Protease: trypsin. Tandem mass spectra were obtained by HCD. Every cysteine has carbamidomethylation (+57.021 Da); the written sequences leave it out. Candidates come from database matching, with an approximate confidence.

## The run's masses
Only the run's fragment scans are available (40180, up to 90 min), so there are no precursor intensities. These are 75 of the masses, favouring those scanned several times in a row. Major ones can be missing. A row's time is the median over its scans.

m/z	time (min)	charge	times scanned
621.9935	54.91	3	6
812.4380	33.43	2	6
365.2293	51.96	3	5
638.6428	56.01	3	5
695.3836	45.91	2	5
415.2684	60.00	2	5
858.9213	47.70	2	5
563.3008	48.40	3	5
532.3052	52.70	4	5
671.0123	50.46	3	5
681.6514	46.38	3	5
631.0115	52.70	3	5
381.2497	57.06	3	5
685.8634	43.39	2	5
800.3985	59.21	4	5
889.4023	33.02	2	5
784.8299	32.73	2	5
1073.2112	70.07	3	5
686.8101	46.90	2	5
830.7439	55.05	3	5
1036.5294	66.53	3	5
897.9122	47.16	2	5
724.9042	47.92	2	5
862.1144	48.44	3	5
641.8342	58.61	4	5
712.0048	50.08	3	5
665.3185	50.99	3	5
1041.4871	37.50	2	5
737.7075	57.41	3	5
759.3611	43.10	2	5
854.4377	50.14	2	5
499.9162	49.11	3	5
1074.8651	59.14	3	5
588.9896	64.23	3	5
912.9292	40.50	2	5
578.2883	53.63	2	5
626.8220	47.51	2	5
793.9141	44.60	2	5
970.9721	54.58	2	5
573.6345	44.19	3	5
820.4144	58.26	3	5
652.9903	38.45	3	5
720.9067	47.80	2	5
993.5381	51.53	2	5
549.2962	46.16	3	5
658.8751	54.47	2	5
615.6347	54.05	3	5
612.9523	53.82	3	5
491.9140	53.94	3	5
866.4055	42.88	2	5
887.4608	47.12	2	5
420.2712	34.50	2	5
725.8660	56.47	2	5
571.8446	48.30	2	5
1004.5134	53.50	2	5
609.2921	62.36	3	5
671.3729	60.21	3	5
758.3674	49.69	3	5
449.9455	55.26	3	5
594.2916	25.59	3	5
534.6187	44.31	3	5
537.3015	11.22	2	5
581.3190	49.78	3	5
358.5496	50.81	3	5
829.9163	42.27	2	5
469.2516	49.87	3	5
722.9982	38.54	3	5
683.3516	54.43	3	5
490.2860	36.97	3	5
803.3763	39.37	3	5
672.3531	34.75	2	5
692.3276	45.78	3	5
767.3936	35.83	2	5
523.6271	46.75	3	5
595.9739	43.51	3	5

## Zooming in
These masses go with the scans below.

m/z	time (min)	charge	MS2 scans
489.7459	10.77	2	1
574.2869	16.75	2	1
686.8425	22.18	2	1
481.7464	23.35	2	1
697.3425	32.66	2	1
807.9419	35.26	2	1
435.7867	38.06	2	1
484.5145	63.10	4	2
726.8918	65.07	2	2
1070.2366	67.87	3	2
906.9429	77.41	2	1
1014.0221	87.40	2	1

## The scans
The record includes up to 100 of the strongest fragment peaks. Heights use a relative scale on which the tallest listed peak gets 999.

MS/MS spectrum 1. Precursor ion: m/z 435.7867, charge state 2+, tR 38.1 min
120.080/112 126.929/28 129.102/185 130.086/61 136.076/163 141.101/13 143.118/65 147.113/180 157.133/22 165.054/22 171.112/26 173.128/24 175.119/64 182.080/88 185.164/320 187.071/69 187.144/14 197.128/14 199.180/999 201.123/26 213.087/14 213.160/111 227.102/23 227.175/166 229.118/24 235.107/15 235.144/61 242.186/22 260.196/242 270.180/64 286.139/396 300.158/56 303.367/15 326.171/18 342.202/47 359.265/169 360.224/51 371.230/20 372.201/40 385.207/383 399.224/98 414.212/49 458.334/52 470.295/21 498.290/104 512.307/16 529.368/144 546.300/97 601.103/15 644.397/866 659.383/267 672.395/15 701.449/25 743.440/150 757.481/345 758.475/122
Rank 1: LLDAVVIK (secure, 99%)
Annotation: y1-H2O = 129.102, y1-NH3 = 130.086, internal AV-CO = 143.118, y1 = 147.113, internal AV = 171.112, internal VI-CO = 185.164, internal DA = 187.071, a2 = 199.180, internal LD-CO = 201.123, internal VI = 213.160, b2 = 227.175, internal LD = 229.118, y2-H2O = 242.186, y2 = 260.196, internal AVV = 270.180, internal DAV = 286.139, b3 = 342.202, y3 = 359.265, internal DAVV = 385.207, internal LDAV = 399.224, y4 = 458.334, b5 = 512.307, y5 = 529.368, y6 = 644.397, y7 = 757.481

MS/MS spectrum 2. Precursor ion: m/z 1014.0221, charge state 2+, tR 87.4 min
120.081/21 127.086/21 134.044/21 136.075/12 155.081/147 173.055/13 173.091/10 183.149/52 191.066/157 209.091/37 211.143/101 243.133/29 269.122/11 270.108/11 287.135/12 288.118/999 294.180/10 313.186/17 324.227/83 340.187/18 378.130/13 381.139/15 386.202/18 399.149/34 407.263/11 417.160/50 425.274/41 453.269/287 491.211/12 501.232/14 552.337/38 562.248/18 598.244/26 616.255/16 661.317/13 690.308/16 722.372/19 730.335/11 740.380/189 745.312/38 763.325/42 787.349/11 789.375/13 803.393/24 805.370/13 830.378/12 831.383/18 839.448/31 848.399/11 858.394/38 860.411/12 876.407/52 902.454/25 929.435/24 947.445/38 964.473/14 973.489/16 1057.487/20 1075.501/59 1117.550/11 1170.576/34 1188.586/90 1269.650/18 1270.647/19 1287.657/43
Rank 1: none found

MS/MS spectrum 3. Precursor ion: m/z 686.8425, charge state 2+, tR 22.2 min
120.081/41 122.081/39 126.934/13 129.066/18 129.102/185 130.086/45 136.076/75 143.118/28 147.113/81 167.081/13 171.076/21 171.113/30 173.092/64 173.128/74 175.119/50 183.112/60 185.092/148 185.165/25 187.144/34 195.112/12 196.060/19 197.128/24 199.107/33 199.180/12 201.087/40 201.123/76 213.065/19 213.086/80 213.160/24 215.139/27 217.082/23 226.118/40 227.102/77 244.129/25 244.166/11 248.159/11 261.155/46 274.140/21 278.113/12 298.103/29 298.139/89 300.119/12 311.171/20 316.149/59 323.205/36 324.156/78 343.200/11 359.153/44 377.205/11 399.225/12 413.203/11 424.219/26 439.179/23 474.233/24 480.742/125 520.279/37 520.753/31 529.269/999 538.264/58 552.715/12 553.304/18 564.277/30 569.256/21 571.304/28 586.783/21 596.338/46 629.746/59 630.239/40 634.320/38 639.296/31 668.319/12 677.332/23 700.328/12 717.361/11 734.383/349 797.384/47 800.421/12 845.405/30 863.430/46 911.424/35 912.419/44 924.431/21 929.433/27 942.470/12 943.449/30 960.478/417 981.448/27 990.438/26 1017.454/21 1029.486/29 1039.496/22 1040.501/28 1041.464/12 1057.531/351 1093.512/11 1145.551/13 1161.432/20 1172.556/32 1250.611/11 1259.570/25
Rank 1: LSDPPEPVNYNK (secure, 99%)
Annotation: y1-H2O = 129.102, y1-NH3 = 130.086, immonium Y = 136.076, y1 = 147.113, a2 = 173.128, b2-H2O = 183.112, internal DP-CO = 185.092, internal PP = 195.112, internal PV = 197.128, internal PE-CO = 199.107, b2 = 201.123, internal DP = 213.086, internal PE = 227.102, y2-NH3 = 244.129, y2 = 261.155, internal NY = 278.113, b3-H2O = 298.139, internal SDP = 300.119, internal PVN = 311.171, b3 = 316.149, internal PPE = 324.156, b4 = 413.203, y3 = 424.219, internal DPPE = 439.179, internal PVNY = 474.233, y8++ = 480.742, internal PPEPV = 520.279, y9-NH3++ = 520.753, y9++ = 529.269, y4 = 538.264, y10++ = 586.783, internal PPEPVN = 634.320, b6 = 639.296, internal PEPVNY = 700.328, y6-NH3 = 717.361, y6 = 734.383, y7 = 863.430, y8-H2O = 942.470, y8-NH3 = 943.449, y8 = 960.478, y9-NH3 = 1040.501, y9 = 1057.531, y10 = 1172.556

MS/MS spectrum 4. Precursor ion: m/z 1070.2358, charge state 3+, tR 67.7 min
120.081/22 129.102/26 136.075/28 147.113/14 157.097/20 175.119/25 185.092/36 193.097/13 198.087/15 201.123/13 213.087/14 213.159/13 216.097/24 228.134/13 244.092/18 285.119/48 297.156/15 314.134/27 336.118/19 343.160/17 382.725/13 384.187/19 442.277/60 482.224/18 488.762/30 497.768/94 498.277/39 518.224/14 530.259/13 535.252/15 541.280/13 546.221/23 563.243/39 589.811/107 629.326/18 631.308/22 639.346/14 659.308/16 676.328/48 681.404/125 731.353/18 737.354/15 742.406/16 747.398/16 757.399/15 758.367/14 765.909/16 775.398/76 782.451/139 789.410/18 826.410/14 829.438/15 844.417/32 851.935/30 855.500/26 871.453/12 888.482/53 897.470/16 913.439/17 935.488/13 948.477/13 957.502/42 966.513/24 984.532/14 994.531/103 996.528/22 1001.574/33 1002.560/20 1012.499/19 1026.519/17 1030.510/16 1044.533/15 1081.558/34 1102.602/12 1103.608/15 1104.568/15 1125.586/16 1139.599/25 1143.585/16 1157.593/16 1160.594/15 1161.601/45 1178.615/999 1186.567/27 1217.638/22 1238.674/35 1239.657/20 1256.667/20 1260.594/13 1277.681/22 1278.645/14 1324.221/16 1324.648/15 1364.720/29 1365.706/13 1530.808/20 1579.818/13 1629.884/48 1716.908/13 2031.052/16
Rank 1: GYDQVLVLLTDGKQVSQSVPSPDTPAAPVAR (secure, 99%)
Annotation: immonium Y = 136.075, internal PS-CO = 157.097, y1 = 175.119, internal PS = 185.092, a2 = 193.097, internal SQ-H2O = 198.087, internal PD = 213.087, internal VL = 213.159, internal SQ = 216.097, internal QV = 228.134, internal DQ = 244.092, internal PDT = 314.134, b3 = 336.118, internal DQV = 343.160, y8-H2O++ = 382.725, y4 = 442.277, internal PDTPA = 482.224, y10-H2O++ = 488.762, y10++ = 497.768, a5 = 535.252, y11++ = 541.280, b5-NH3 = 546.221, b5 = 563.243, y12++ = 589.811, y13++ = 639.346, b6-NH3 = 659.308, b6 = 676.328, y7 = 681.404, a7 = 747.398, b7-NH3 = 758.367, b14++ = 765.909, b7 = 775.398, y8 = 782.451, b8-NH3 = 871.453, b8 = 888.482, y9 = 897.470, b18-H2O++ = 957.502, b18++ = 966.513, b9-NH3 = 984.532, y10 = 994.531, y20++ = 996.528, b9 = 1001.574, y11 = 1081.558, b10 = 1102.602, b10 iso1 = 1103.608, y22++ = 1104.568, y12-H2O = 1160.594, y12-NH3 = 1161.601, y12 = 1178.615, b11 = 1217.638, y13 = 1277.681, y14 = 1364.720, b14 = 1530.808, y16 = 1579.818, b15 = 1629.884, b16 = 1716.908, b19 = 2031.052

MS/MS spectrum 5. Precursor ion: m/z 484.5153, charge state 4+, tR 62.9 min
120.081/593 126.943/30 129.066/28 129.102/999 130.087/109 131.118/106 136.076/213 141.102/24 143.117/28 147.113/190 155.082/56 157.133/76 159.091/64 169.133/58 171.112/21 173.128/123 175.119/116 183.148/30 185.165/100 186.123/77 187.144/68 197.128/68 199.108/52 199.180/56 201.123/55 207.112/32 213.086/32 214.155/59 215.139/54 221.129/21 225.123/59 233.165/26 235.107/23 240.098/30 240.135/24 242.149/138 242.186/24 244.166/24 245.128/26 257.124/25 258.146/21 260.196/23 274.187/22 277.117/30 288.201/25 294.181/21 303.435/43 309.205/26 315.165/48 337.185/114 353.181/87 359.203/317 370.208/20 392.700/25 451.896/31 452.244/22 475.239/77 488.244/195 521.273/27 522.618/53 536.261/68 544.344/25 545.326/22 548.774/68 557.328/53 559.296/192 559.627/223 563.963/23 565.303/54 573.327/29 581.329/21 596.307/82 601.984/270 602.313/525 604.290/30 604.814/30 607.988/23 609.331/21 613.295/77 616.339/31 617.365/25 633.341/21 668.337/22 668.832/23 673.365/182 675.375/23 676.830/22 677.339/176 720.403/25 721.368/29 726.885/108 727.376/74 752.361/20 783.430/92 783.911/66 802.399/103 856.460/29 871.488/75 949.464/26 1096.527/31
Rank 1: unidentified

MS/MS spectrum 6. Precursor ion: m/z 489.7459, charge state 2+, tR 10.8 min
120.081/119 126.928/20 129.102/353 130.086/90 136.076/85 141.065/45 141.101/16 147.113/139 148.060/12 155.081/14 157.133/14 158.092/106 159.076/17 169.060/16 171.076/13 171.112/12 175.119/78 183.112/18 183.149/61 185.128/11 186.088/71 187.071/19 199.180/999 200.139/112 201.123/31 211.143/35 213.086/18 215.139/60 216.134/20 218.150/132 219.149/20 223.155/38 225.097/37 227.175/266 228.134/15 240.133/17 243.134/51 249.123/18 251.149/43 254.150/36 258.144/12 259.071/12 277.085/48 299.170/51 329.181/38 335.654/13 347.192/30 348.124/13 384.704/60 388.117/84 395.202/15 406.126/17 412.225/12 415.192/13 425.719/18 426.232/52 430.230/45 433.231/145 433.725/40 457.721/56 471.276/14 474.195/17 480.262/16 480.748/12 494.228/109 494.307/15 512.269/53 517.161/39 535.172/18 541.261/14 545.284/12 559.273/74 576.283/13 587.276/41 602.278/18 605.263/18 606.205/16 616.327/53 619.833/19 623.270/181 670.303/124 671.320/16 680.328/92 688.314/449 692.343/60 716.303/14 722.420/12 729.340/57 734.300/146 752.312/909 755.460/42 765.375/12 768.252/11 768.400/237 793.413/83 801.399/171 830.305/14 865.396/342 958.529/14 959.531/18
Rank 1: LLEEM(ox)EAK (secure, 99%)
Annotation: y1-H2O = 129.102, y1-NH3 = 130.086, y1 = 147.113, a2 = 199.180, y2-H2O = 200.139, y2-NH3 = 201.123, internal LE-CO = 215.139, y2 = 218.150, b2 = 227.175, internal LE = 243.134, internal EM(ox) = 277.085, y3-H2O = 329.181, y3 = 347.192, internal M(ox)EA = 348.124, internal EEM(ox)-H2O = 388.117, internal EEM(ox) = 406.126, y4-CH4SO = 430.230, y4 = 494.228, internal EEM(ox)E = 535.172, y5-CH4SO = 559.273, y5-H2O = 605.263, y5 = 623.270, y6-CH4SO = 688.314, y6-H2O = 734.300, y6 = 752.312, y7-CH4SO = 801.399, y7 = 865.396

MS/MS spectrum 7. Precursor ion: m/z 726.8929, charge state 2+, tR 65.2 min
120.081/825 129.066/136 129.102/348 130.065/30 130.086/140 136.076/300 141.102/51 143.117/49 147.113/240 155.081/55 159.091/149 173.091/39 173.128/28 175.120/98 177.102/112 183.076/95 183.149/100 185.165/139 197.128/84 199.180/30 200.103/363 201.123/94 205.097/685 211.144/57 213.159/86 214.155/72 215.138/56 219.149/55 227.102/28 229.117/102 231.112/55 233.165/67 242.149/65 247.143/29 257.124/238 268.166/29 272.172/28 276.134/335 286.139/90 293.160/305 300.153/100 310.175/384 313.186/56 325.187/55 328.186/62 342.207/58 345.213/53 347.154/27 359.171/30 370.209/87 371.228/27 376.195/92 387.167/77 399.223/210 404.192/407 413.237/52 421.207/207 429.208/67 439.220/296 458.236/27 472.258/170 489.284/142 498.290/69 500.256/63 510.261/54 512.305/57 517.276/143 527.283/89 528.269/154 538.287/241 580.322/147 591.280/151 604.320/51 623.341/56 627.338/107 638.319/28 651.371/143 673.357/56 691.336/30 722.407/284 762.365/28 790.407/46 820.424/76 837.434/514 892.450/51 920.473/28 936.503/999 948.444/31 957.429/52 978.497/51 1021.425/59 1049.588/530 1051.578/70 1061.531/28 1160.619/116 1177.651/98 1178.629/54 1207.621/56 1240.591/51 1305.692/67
Rank 1: FGAQIVDALVEYK (secure, 99%)
Annotation: immonium F = 120.081, internal GA = 129.066, y1-H2O = 129.102, y1-NH3 = 130.086, immonium Y = 136.076, y1 = 147.113, a2 = 177.102, internal IV-CO = 185.165, internal AQ = 200.103, internal VE-CO = 201.123, b2 = 205.097, internal IV = 213.159, internal QI-CO = 214.155, internal VE = 229.117, internal QI = 242.149, internal GAQ = 257.124, b3 = 276.134, internal VDA = 286.139, internal DAL = 300.153, y2 = 310.175, internal AQI = 313.186, internal IVD = 328.186, internal GAQI = 370.209, a4 = 376.195, b4-NH3 = 387.167, internal IVDA = 399.223, b4 = 404.192, internal ALVE = 413.237, y3-H2O = 421.207, y3 = 439.220, a5 = 489.284, b5 = 517.276, y4 = 538.287, y10-H2O++ = 580.322, y5 = 651.371, y6 = 722.407, y7 = 837.434, y8 = 936.503, y9 = 1049.588, y10-NH3 = 1160.619, y10 = 1177.651, y12 = 1305.692

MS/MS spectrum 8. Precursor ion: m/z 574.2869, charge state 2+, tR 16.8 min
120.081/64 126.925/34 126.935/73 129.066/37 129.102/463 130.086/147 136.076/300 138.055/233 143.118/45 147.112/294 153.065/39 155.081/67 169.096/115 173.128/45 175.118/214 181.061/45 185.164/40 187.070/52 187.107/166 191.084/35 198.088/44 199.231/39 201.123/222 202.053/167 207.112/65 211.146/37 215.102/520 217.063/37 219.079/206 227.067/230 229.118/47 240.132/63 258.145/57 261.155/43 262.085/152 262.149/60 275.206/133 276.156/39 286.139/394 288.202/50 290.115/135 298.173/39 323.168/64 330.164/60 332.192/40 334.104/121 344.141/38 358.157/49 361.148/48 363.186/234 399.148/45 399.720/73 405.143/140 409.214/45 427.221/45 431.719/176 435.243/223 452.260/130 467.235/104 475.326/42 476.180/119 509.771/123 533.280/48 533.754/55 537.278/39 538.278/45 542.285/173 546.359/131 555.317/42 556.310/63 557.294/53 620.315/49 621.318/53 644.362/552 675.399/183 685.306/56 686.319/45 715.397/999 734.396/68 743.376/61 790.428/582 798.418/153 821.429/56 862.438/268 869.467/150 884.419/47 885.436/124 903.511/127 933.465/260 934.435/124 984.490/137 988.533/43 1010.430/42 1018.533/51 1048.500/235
Rank 1: VDAM(ox)AAPLSEK (secure, 99%)
Annotation: y1-H2O = 129.102, y1-NH3 = 130.086, y1 = 147.112, a2 = 187.107, b2 = 215.102, internal AAP = 240.132, a3 = 258.145, y2 = 276.156, b3 = 286.139, internal AM(ox)A = 290.115, internal PLS = 298.173, internal LSE = 330.164, internal DAM(ox) = 334.104, y3 = 363.186, y8-CH4SO++ = 399.720, internal DAM(ox)A = 405.143, y8++ = 431.719, y9++ = 467.235, p-CH4SO++ = 542.285, y5-H2O = 555.317, y6 = 644.362, y7 = 715.397, y8 = 862.438, y9-CH4SO = 869.467, y9 = 933.465, y10-CH4SO = 984.490, y10 = 1048.500

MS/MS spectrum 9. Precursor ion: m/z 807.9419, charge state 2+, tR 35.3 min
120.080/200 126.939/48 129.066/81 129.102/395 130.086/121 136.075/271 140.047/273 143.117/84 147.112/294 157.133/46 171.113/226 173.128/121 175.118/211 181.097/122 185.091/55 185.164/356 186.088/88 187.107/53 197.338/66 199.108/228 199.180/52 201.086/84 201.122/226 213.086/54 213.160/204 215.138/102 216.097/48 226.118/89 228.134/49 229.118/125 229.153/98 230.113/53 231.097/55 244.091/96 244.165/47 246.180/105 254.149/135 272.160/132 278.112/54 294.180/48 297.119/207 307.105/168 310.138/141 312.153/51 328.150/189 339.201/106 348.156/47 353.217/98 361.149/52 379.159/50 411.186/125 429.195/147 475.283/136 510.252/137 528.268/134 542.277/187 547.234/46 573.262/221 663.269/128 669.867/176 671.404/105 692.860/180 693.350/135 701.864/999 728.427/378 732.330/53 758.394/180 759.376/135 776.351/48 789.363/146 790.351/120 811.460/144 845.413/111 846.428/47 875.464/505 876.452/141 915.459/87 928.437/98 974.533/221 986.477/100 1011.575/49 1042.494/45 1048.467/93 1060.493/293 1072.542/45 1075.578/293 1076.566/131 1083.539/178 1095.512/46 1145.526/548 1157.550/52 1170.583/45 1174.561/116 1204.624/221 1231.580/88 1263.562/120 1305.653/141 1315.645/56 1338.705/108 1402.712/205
Rank 1: VLPTETVM(ox)GPVTQVK (secure, 99%)
Annotation: y1-H2O = 129.102, y1-NH3 = 130.086, y1 = 147.112, a2 = 185.164, b2 = 213.160, y2-NH3 = 229.153, y2 = 246.180, internal GPV = 254.149, internal PTE-H2O = 310.138, internal PTE = 328.150, internal TVM(ox) = 348.156, internal PTET = 429.195, y4 = 475.283, internal PTETV = 528.268, y13-CH4SO++ = 669.867, y6 = 671.404, y13-H2O++ = 692.860, y13-NH3++ = 693.350, y13++ = 701.864, y7 = 728.427, y14++ = 758.394, y8-CH4SO = 811.460, y8 = 875.464, y9 = 974.533, y10-CH4SO = 1011.575, y10 = 1075.578, y11 = 1204.624, y12 = 1305.653, y13 = 1402.712

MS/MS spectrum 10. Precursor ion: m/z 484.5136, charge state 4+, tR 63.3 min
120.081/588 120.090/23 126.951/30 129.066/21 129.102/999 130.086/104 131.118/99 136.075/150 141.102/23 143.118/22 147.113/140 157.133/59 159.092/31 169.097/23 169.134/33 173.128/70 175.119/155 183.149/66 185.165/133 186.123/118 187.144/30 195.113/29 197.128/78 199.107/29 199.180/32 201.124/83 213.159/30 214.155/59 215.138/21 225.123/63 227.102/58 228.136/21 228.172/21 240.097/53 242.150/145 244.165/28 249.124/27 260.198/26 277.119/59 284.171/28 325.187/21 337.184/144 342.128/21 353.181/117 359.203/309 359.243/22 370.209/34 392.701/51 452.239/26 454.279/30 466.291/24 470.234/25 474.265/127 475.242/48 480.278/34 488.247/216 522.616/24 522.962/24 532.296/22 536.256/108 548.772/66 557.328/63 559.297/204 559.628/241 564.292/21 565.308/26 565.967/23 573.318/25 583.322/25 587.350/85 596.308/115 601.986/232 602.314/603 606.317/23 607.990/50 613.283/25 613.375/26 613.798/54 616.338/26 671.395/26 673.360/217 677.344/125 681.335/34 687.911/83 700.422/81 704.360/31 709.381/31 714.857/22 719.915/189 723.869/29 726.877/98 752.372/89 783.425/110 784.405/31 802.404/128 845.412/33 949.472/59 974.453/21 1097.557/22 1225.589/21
Rank 1: unidentified

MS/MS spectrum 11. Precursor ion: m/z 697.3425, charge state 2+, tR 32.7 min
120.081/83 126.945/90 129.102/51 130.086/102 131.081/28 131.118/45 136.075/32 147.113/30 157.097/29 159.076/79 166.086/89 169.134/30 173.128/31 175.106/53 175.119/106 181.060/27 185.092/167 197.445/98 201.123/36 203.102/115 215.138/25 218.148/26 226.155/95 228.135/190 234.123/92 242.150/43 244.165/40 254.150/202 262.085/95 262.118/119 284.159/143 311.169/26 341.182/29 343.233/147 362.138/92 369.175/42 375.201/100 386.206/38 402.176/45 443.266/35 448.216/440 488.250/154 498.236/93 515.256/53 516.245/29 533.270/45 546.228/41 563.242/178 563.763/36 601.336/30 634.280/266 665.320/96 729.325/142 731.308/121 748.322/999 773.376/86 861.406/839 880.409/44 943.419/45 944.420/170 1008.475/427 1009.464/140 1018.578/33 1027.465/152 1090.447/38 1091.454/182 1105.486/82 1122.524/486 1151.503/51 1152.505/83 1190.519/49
Rank 1: GTINFINADGSER (secure, 99%)
Annotation: immonium F = 120.081, a2 = 131.081, b2 = 159.076, y1 = 175.119, internal TI = 215.138, internal IN = 228.135, internal NF-CO = 234.123, a3 = 244.165, b3-H2O = 254.150, internal NF = 262.118, b4-NH3 = 369.175, internal INF = 375.201, b4 = 386.206, y4 = 448.216, b5-NH3 = 516.245, b5 = 533.270, y5 = 563.242, y6 = 634.280, y7 = 748.322, y8 = 861.406, y9 = 1008.475, y10-NH3 = 1105.486, y10 = 1122.524

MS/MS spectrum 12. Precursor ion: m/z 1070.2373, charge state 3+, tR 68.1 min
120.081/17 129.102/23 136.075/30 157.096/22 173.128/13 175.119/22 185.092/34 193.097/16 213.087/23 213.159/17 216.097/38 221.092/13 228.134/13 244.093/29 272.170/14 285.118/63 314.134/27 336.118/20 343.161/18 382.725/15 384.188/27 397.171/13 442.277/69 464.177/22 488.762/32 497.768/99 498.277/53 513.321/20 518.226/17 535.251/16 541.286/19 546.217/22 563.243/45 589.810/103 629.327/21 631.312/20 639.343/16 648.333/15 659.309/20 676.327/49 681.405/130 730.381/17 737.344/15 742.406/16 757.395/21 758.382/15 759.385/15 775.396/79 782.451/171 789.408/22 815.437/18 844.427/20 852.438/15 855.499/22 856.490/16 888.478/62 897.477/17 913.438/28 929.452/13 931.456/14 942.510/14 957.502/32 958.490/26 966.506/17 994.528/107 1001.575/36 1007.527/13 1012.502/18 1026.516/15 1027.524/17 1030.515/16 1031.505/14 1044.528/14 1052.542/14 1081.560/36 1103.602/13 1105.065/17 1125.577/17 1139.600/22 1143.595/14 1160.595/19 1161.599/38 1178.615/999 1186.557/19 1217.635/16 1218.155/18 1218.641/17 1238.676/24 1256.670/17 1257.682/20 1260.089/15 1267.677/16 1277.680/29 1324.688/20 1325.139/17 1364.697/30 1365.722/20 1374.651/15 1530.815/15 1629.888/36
The same precursor as scan 4 and at about the same time. The peaks in common include scan 4's y10, y10++, y11, y11++, y12, y12++, y13 and y13++.
Rank 1: GYDQVLVLLTDGKQVSQSVPSPDTPAAPVAR (secure, 99%)
Annotation: immonium Y = 136.075, internal PS-CO = 157.096, y1 = 175.119, internal PS = 185.092, a2 = 193.097, internal PD = 213.087, internal VL = 213.159, internal SQ = 216.097, b2 = 221.092, internal QV = 228.134, internal DQ = 244.093, internal PDT = 314.134, b3 = 336.118, internal DQV = 343.161, y8-H2O++ = 382.725, internal PSPD = 397.171, y4 = 442.277, b4 = 464.177, y10-H2O++ = 488.762, y10++ = 497.768, a5 = 535.251, y11++ = 541.286, b5-NH3 = 546.217, b5 = 563.243, y12++ = 589.810, y13++ = 639.343, a6 = 648.333, b6-NH3 = 659.309, b6 = 676.327, y7 = 681.405, b7-H2O = 757.395, b7 = 775.396, y8 = 782.451, b15++ = 815.437, b8 = 888.478, y9 = 897.477, b18-H2O++ = 957.502, b18++ = 966.506, y10 = 994.528, b9 = 1001.575, b19-NH3++ = 1007.527, y11 = 1081.560, y12-H2O = 1160.595, y12-NH3 = 1161.599, y12 = 1178.615, b11 = 1217.635, b11 iso1 = 1218.641, y13 = 1277.680, b14 = 1530.815, b15 = 1629.888

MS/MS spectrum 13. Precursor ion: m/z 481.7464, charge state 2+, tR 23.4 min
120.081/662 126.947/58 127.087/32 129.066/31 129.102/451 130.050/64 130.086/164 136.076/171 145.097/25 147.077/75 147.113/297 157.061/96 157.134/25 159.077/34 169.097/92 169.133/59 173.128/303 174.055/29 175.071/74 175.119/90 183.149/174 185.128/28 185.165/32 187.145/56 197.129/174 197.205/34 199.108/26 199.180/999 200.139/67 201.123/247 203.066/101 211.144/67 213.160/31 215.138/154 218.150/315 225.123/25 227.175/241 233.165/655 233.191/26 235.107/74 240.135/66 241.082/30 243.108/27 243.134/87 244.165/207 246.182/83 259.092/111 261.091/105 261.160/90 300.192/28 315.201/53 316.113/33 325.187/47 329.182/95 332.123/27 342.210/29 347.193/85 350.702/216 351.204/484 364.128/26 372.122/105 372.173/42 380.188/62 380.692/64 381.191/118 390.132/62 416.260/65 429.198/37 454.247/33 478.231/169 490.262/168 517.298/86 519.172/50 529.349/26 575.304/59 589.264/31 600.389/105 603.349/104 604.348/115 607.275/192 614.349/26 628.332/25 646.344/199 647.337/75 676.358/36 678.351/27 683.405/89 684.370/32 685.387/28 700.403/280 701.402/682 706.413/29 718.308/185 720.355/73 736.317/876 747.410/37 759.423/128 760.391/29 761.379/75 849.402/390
Relative to scan 6, this peptide measures about 16.00 Da lighter. The peaks in common include scan 6's b2, y1, y2 and y3. Moved by the same mass: scan 6's y4 to 478.231, y5 to 607.275, y6 to 736.317, y7 to 849.402.
Rank 1: LLEEMEAK (secure, 99%)
Annotation: y1-H2O = 129.102, y1-NH3 = 130.086, y1 = 147.113, a2 = 199.180, y2-H2O = 200.139, y2-NH3 = 201.123, y2 = 218.150, b2 = 227.175, y3-H2O = 329.182, y3 = 347.193, internal EEM-H2O = 372.122, internal LEE = 372.173, internal EEM = 390.132, y4 = 478.231, internal EEME = 519.172, y5-H2O = 589.264, y5 = 607.275, y6-H2O = 718.308, y6 = 736.317, y7 = 849.402

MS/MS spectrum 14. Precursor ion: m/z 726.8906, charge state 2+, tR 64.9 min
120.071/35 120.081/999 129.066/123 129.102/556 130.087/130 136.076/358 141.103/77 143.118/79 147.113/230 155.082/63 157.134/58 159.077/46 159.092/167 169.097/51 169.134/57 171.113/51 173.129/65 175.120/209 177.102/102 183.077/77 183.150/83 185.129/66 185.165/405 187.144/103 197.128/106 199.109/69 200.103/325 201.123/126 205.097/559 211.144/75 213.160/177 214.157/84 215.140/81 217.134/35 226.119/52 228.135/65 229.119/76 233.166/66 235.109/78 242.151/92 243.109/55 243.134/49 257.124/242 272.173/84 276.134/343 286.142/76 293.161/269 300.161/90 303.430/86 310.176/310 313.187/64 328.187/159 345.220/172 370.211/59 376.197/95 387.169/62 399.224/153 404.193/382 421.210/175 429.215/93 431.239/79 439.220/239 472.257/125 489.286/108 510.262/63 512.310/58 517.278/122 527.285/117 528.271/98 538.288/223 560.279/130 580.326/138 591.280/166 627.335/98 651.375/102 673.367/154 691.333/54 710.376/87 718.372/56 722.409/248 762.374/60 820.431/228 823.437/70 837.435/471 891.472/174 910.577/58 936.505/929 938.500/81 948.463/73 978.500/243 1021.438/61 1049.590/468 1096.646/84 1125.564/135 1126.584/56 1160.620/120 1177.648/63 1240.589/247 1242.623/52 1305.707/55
The same precursor as scan 7 and at about the same time. The peaks in common include that scan's y4, y5, y6, y7, y8, y9, y10 and y12.
Rank 1: FGAQIVDALVEYK (secure, 99%)
Annotation: immonium F = 120.081, internal GA = 129.066, y1-H2O = 129.102, y1-NH3 = 130.087, immonium Y = 136.076, y1 = 147.113, internal AL-CO = 157.134, a2 = 177.102, internal AL = 185.129, internal IV-CO = 185.165, internal AQ = 200.103, internal VE-CO = 201.123, b2 = 205.097, internal IV = 213.160, internal QI-CO = 214.157, internal VE = 229.119, internal QI = 242.151, internal GAQ = 257.124, b3 = 276.134, internal VDA = 286.142, y2 = 310.176, internal AQI = 313.187, internal IVD = 328.187, internal GAQI = 370.211, a4 = 376.197, b4-NH3 = 387.169, internal IVDA = 399.224, b4 = 404.193, y3-H2O = 421.210, y3 = 439.220, a5 = 489.286, b5 = 517.278, y4 = 538.288, y10-H2O++ = 580.326, y5 = 651.375, p-NH3++ = 718.372, y6 = 722.409, y7 = 837.435, y8 = 936.505, y9 = 1049.590, b11-NH3 = 1126.584, y10-NH3 = 1160.620, y10 = 1177.648, y12 = 1305.707

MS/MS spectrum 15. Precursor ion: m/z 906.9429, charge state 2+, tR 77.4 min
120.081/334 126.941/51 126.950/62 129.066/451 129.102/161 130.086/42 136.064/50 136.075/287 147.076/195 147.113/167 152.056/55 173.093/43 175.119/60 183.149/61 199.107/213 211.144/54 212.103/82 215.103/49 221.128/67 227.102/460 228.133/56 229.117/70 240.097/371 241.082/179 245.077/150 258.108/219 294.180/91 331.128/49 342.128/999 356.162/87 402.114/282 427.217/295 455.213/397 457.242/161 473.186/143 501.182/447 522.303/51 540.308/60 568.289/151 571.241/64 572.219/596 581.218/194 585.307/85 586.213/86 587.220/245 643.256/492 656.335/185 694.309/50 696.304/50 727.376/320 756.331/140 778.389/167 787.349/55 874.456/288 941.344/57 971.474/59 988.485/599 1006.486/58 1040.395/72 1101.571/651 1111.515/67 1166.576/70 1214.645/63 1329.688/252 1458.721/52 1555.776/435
Rank 1: EQPEDIINFAAQYFK (secure, 99%)
Annotation: immonium F = 120.081, y1-H2O = 129.102, y1-NH3 = 130.086, immonium Y = 136.075, y1 = 147.113, internal PE-CO = 199.107, internal PE = 227.102, internal IN = 228.133, internal DI = 229.117, b2-H2O = 240.097, b2-NH3 = 241.082, internal ED = 245.077, b2 = 258.108, y2 = 294.180, internal PED = 342.128, internal PEDI = 455.213, y3 = 457.242, b5-H2O = 581.218, y4 = 585.307, y5 = 656.335, b6-H2O = 694.309, y6 = 727.376, y13++ = 778.389, y8 = 988.485, y9 = 1101.571, y10 = 1214.645, y11 = 1329.688, y12 = 1458.721, y13 = 1555.776

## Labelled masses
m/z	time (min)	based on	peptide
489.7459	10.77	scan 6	LLEEM(ox)EAK
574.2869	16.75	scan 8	VDAM(ox)AAPLSEK
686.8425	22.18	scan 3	LSDPPEPVNYNK
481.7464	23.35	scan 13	LLEEMEAK
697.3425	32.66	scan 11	GTINFINADGSER
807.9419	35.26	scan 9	VLPTETVM(ox)GPVTQVK
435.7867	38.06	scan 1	LLDAVVIK
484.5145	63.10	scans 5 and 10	no label
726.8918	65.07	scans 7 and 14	FGAQIVDALVEYK
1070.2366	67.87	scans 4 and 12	GYDQVLVLLTDGKQVSQSVPSPDTPAAPVAR
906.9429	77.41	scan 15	EQPEDIINFAAQYFK
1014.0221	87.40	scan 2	no label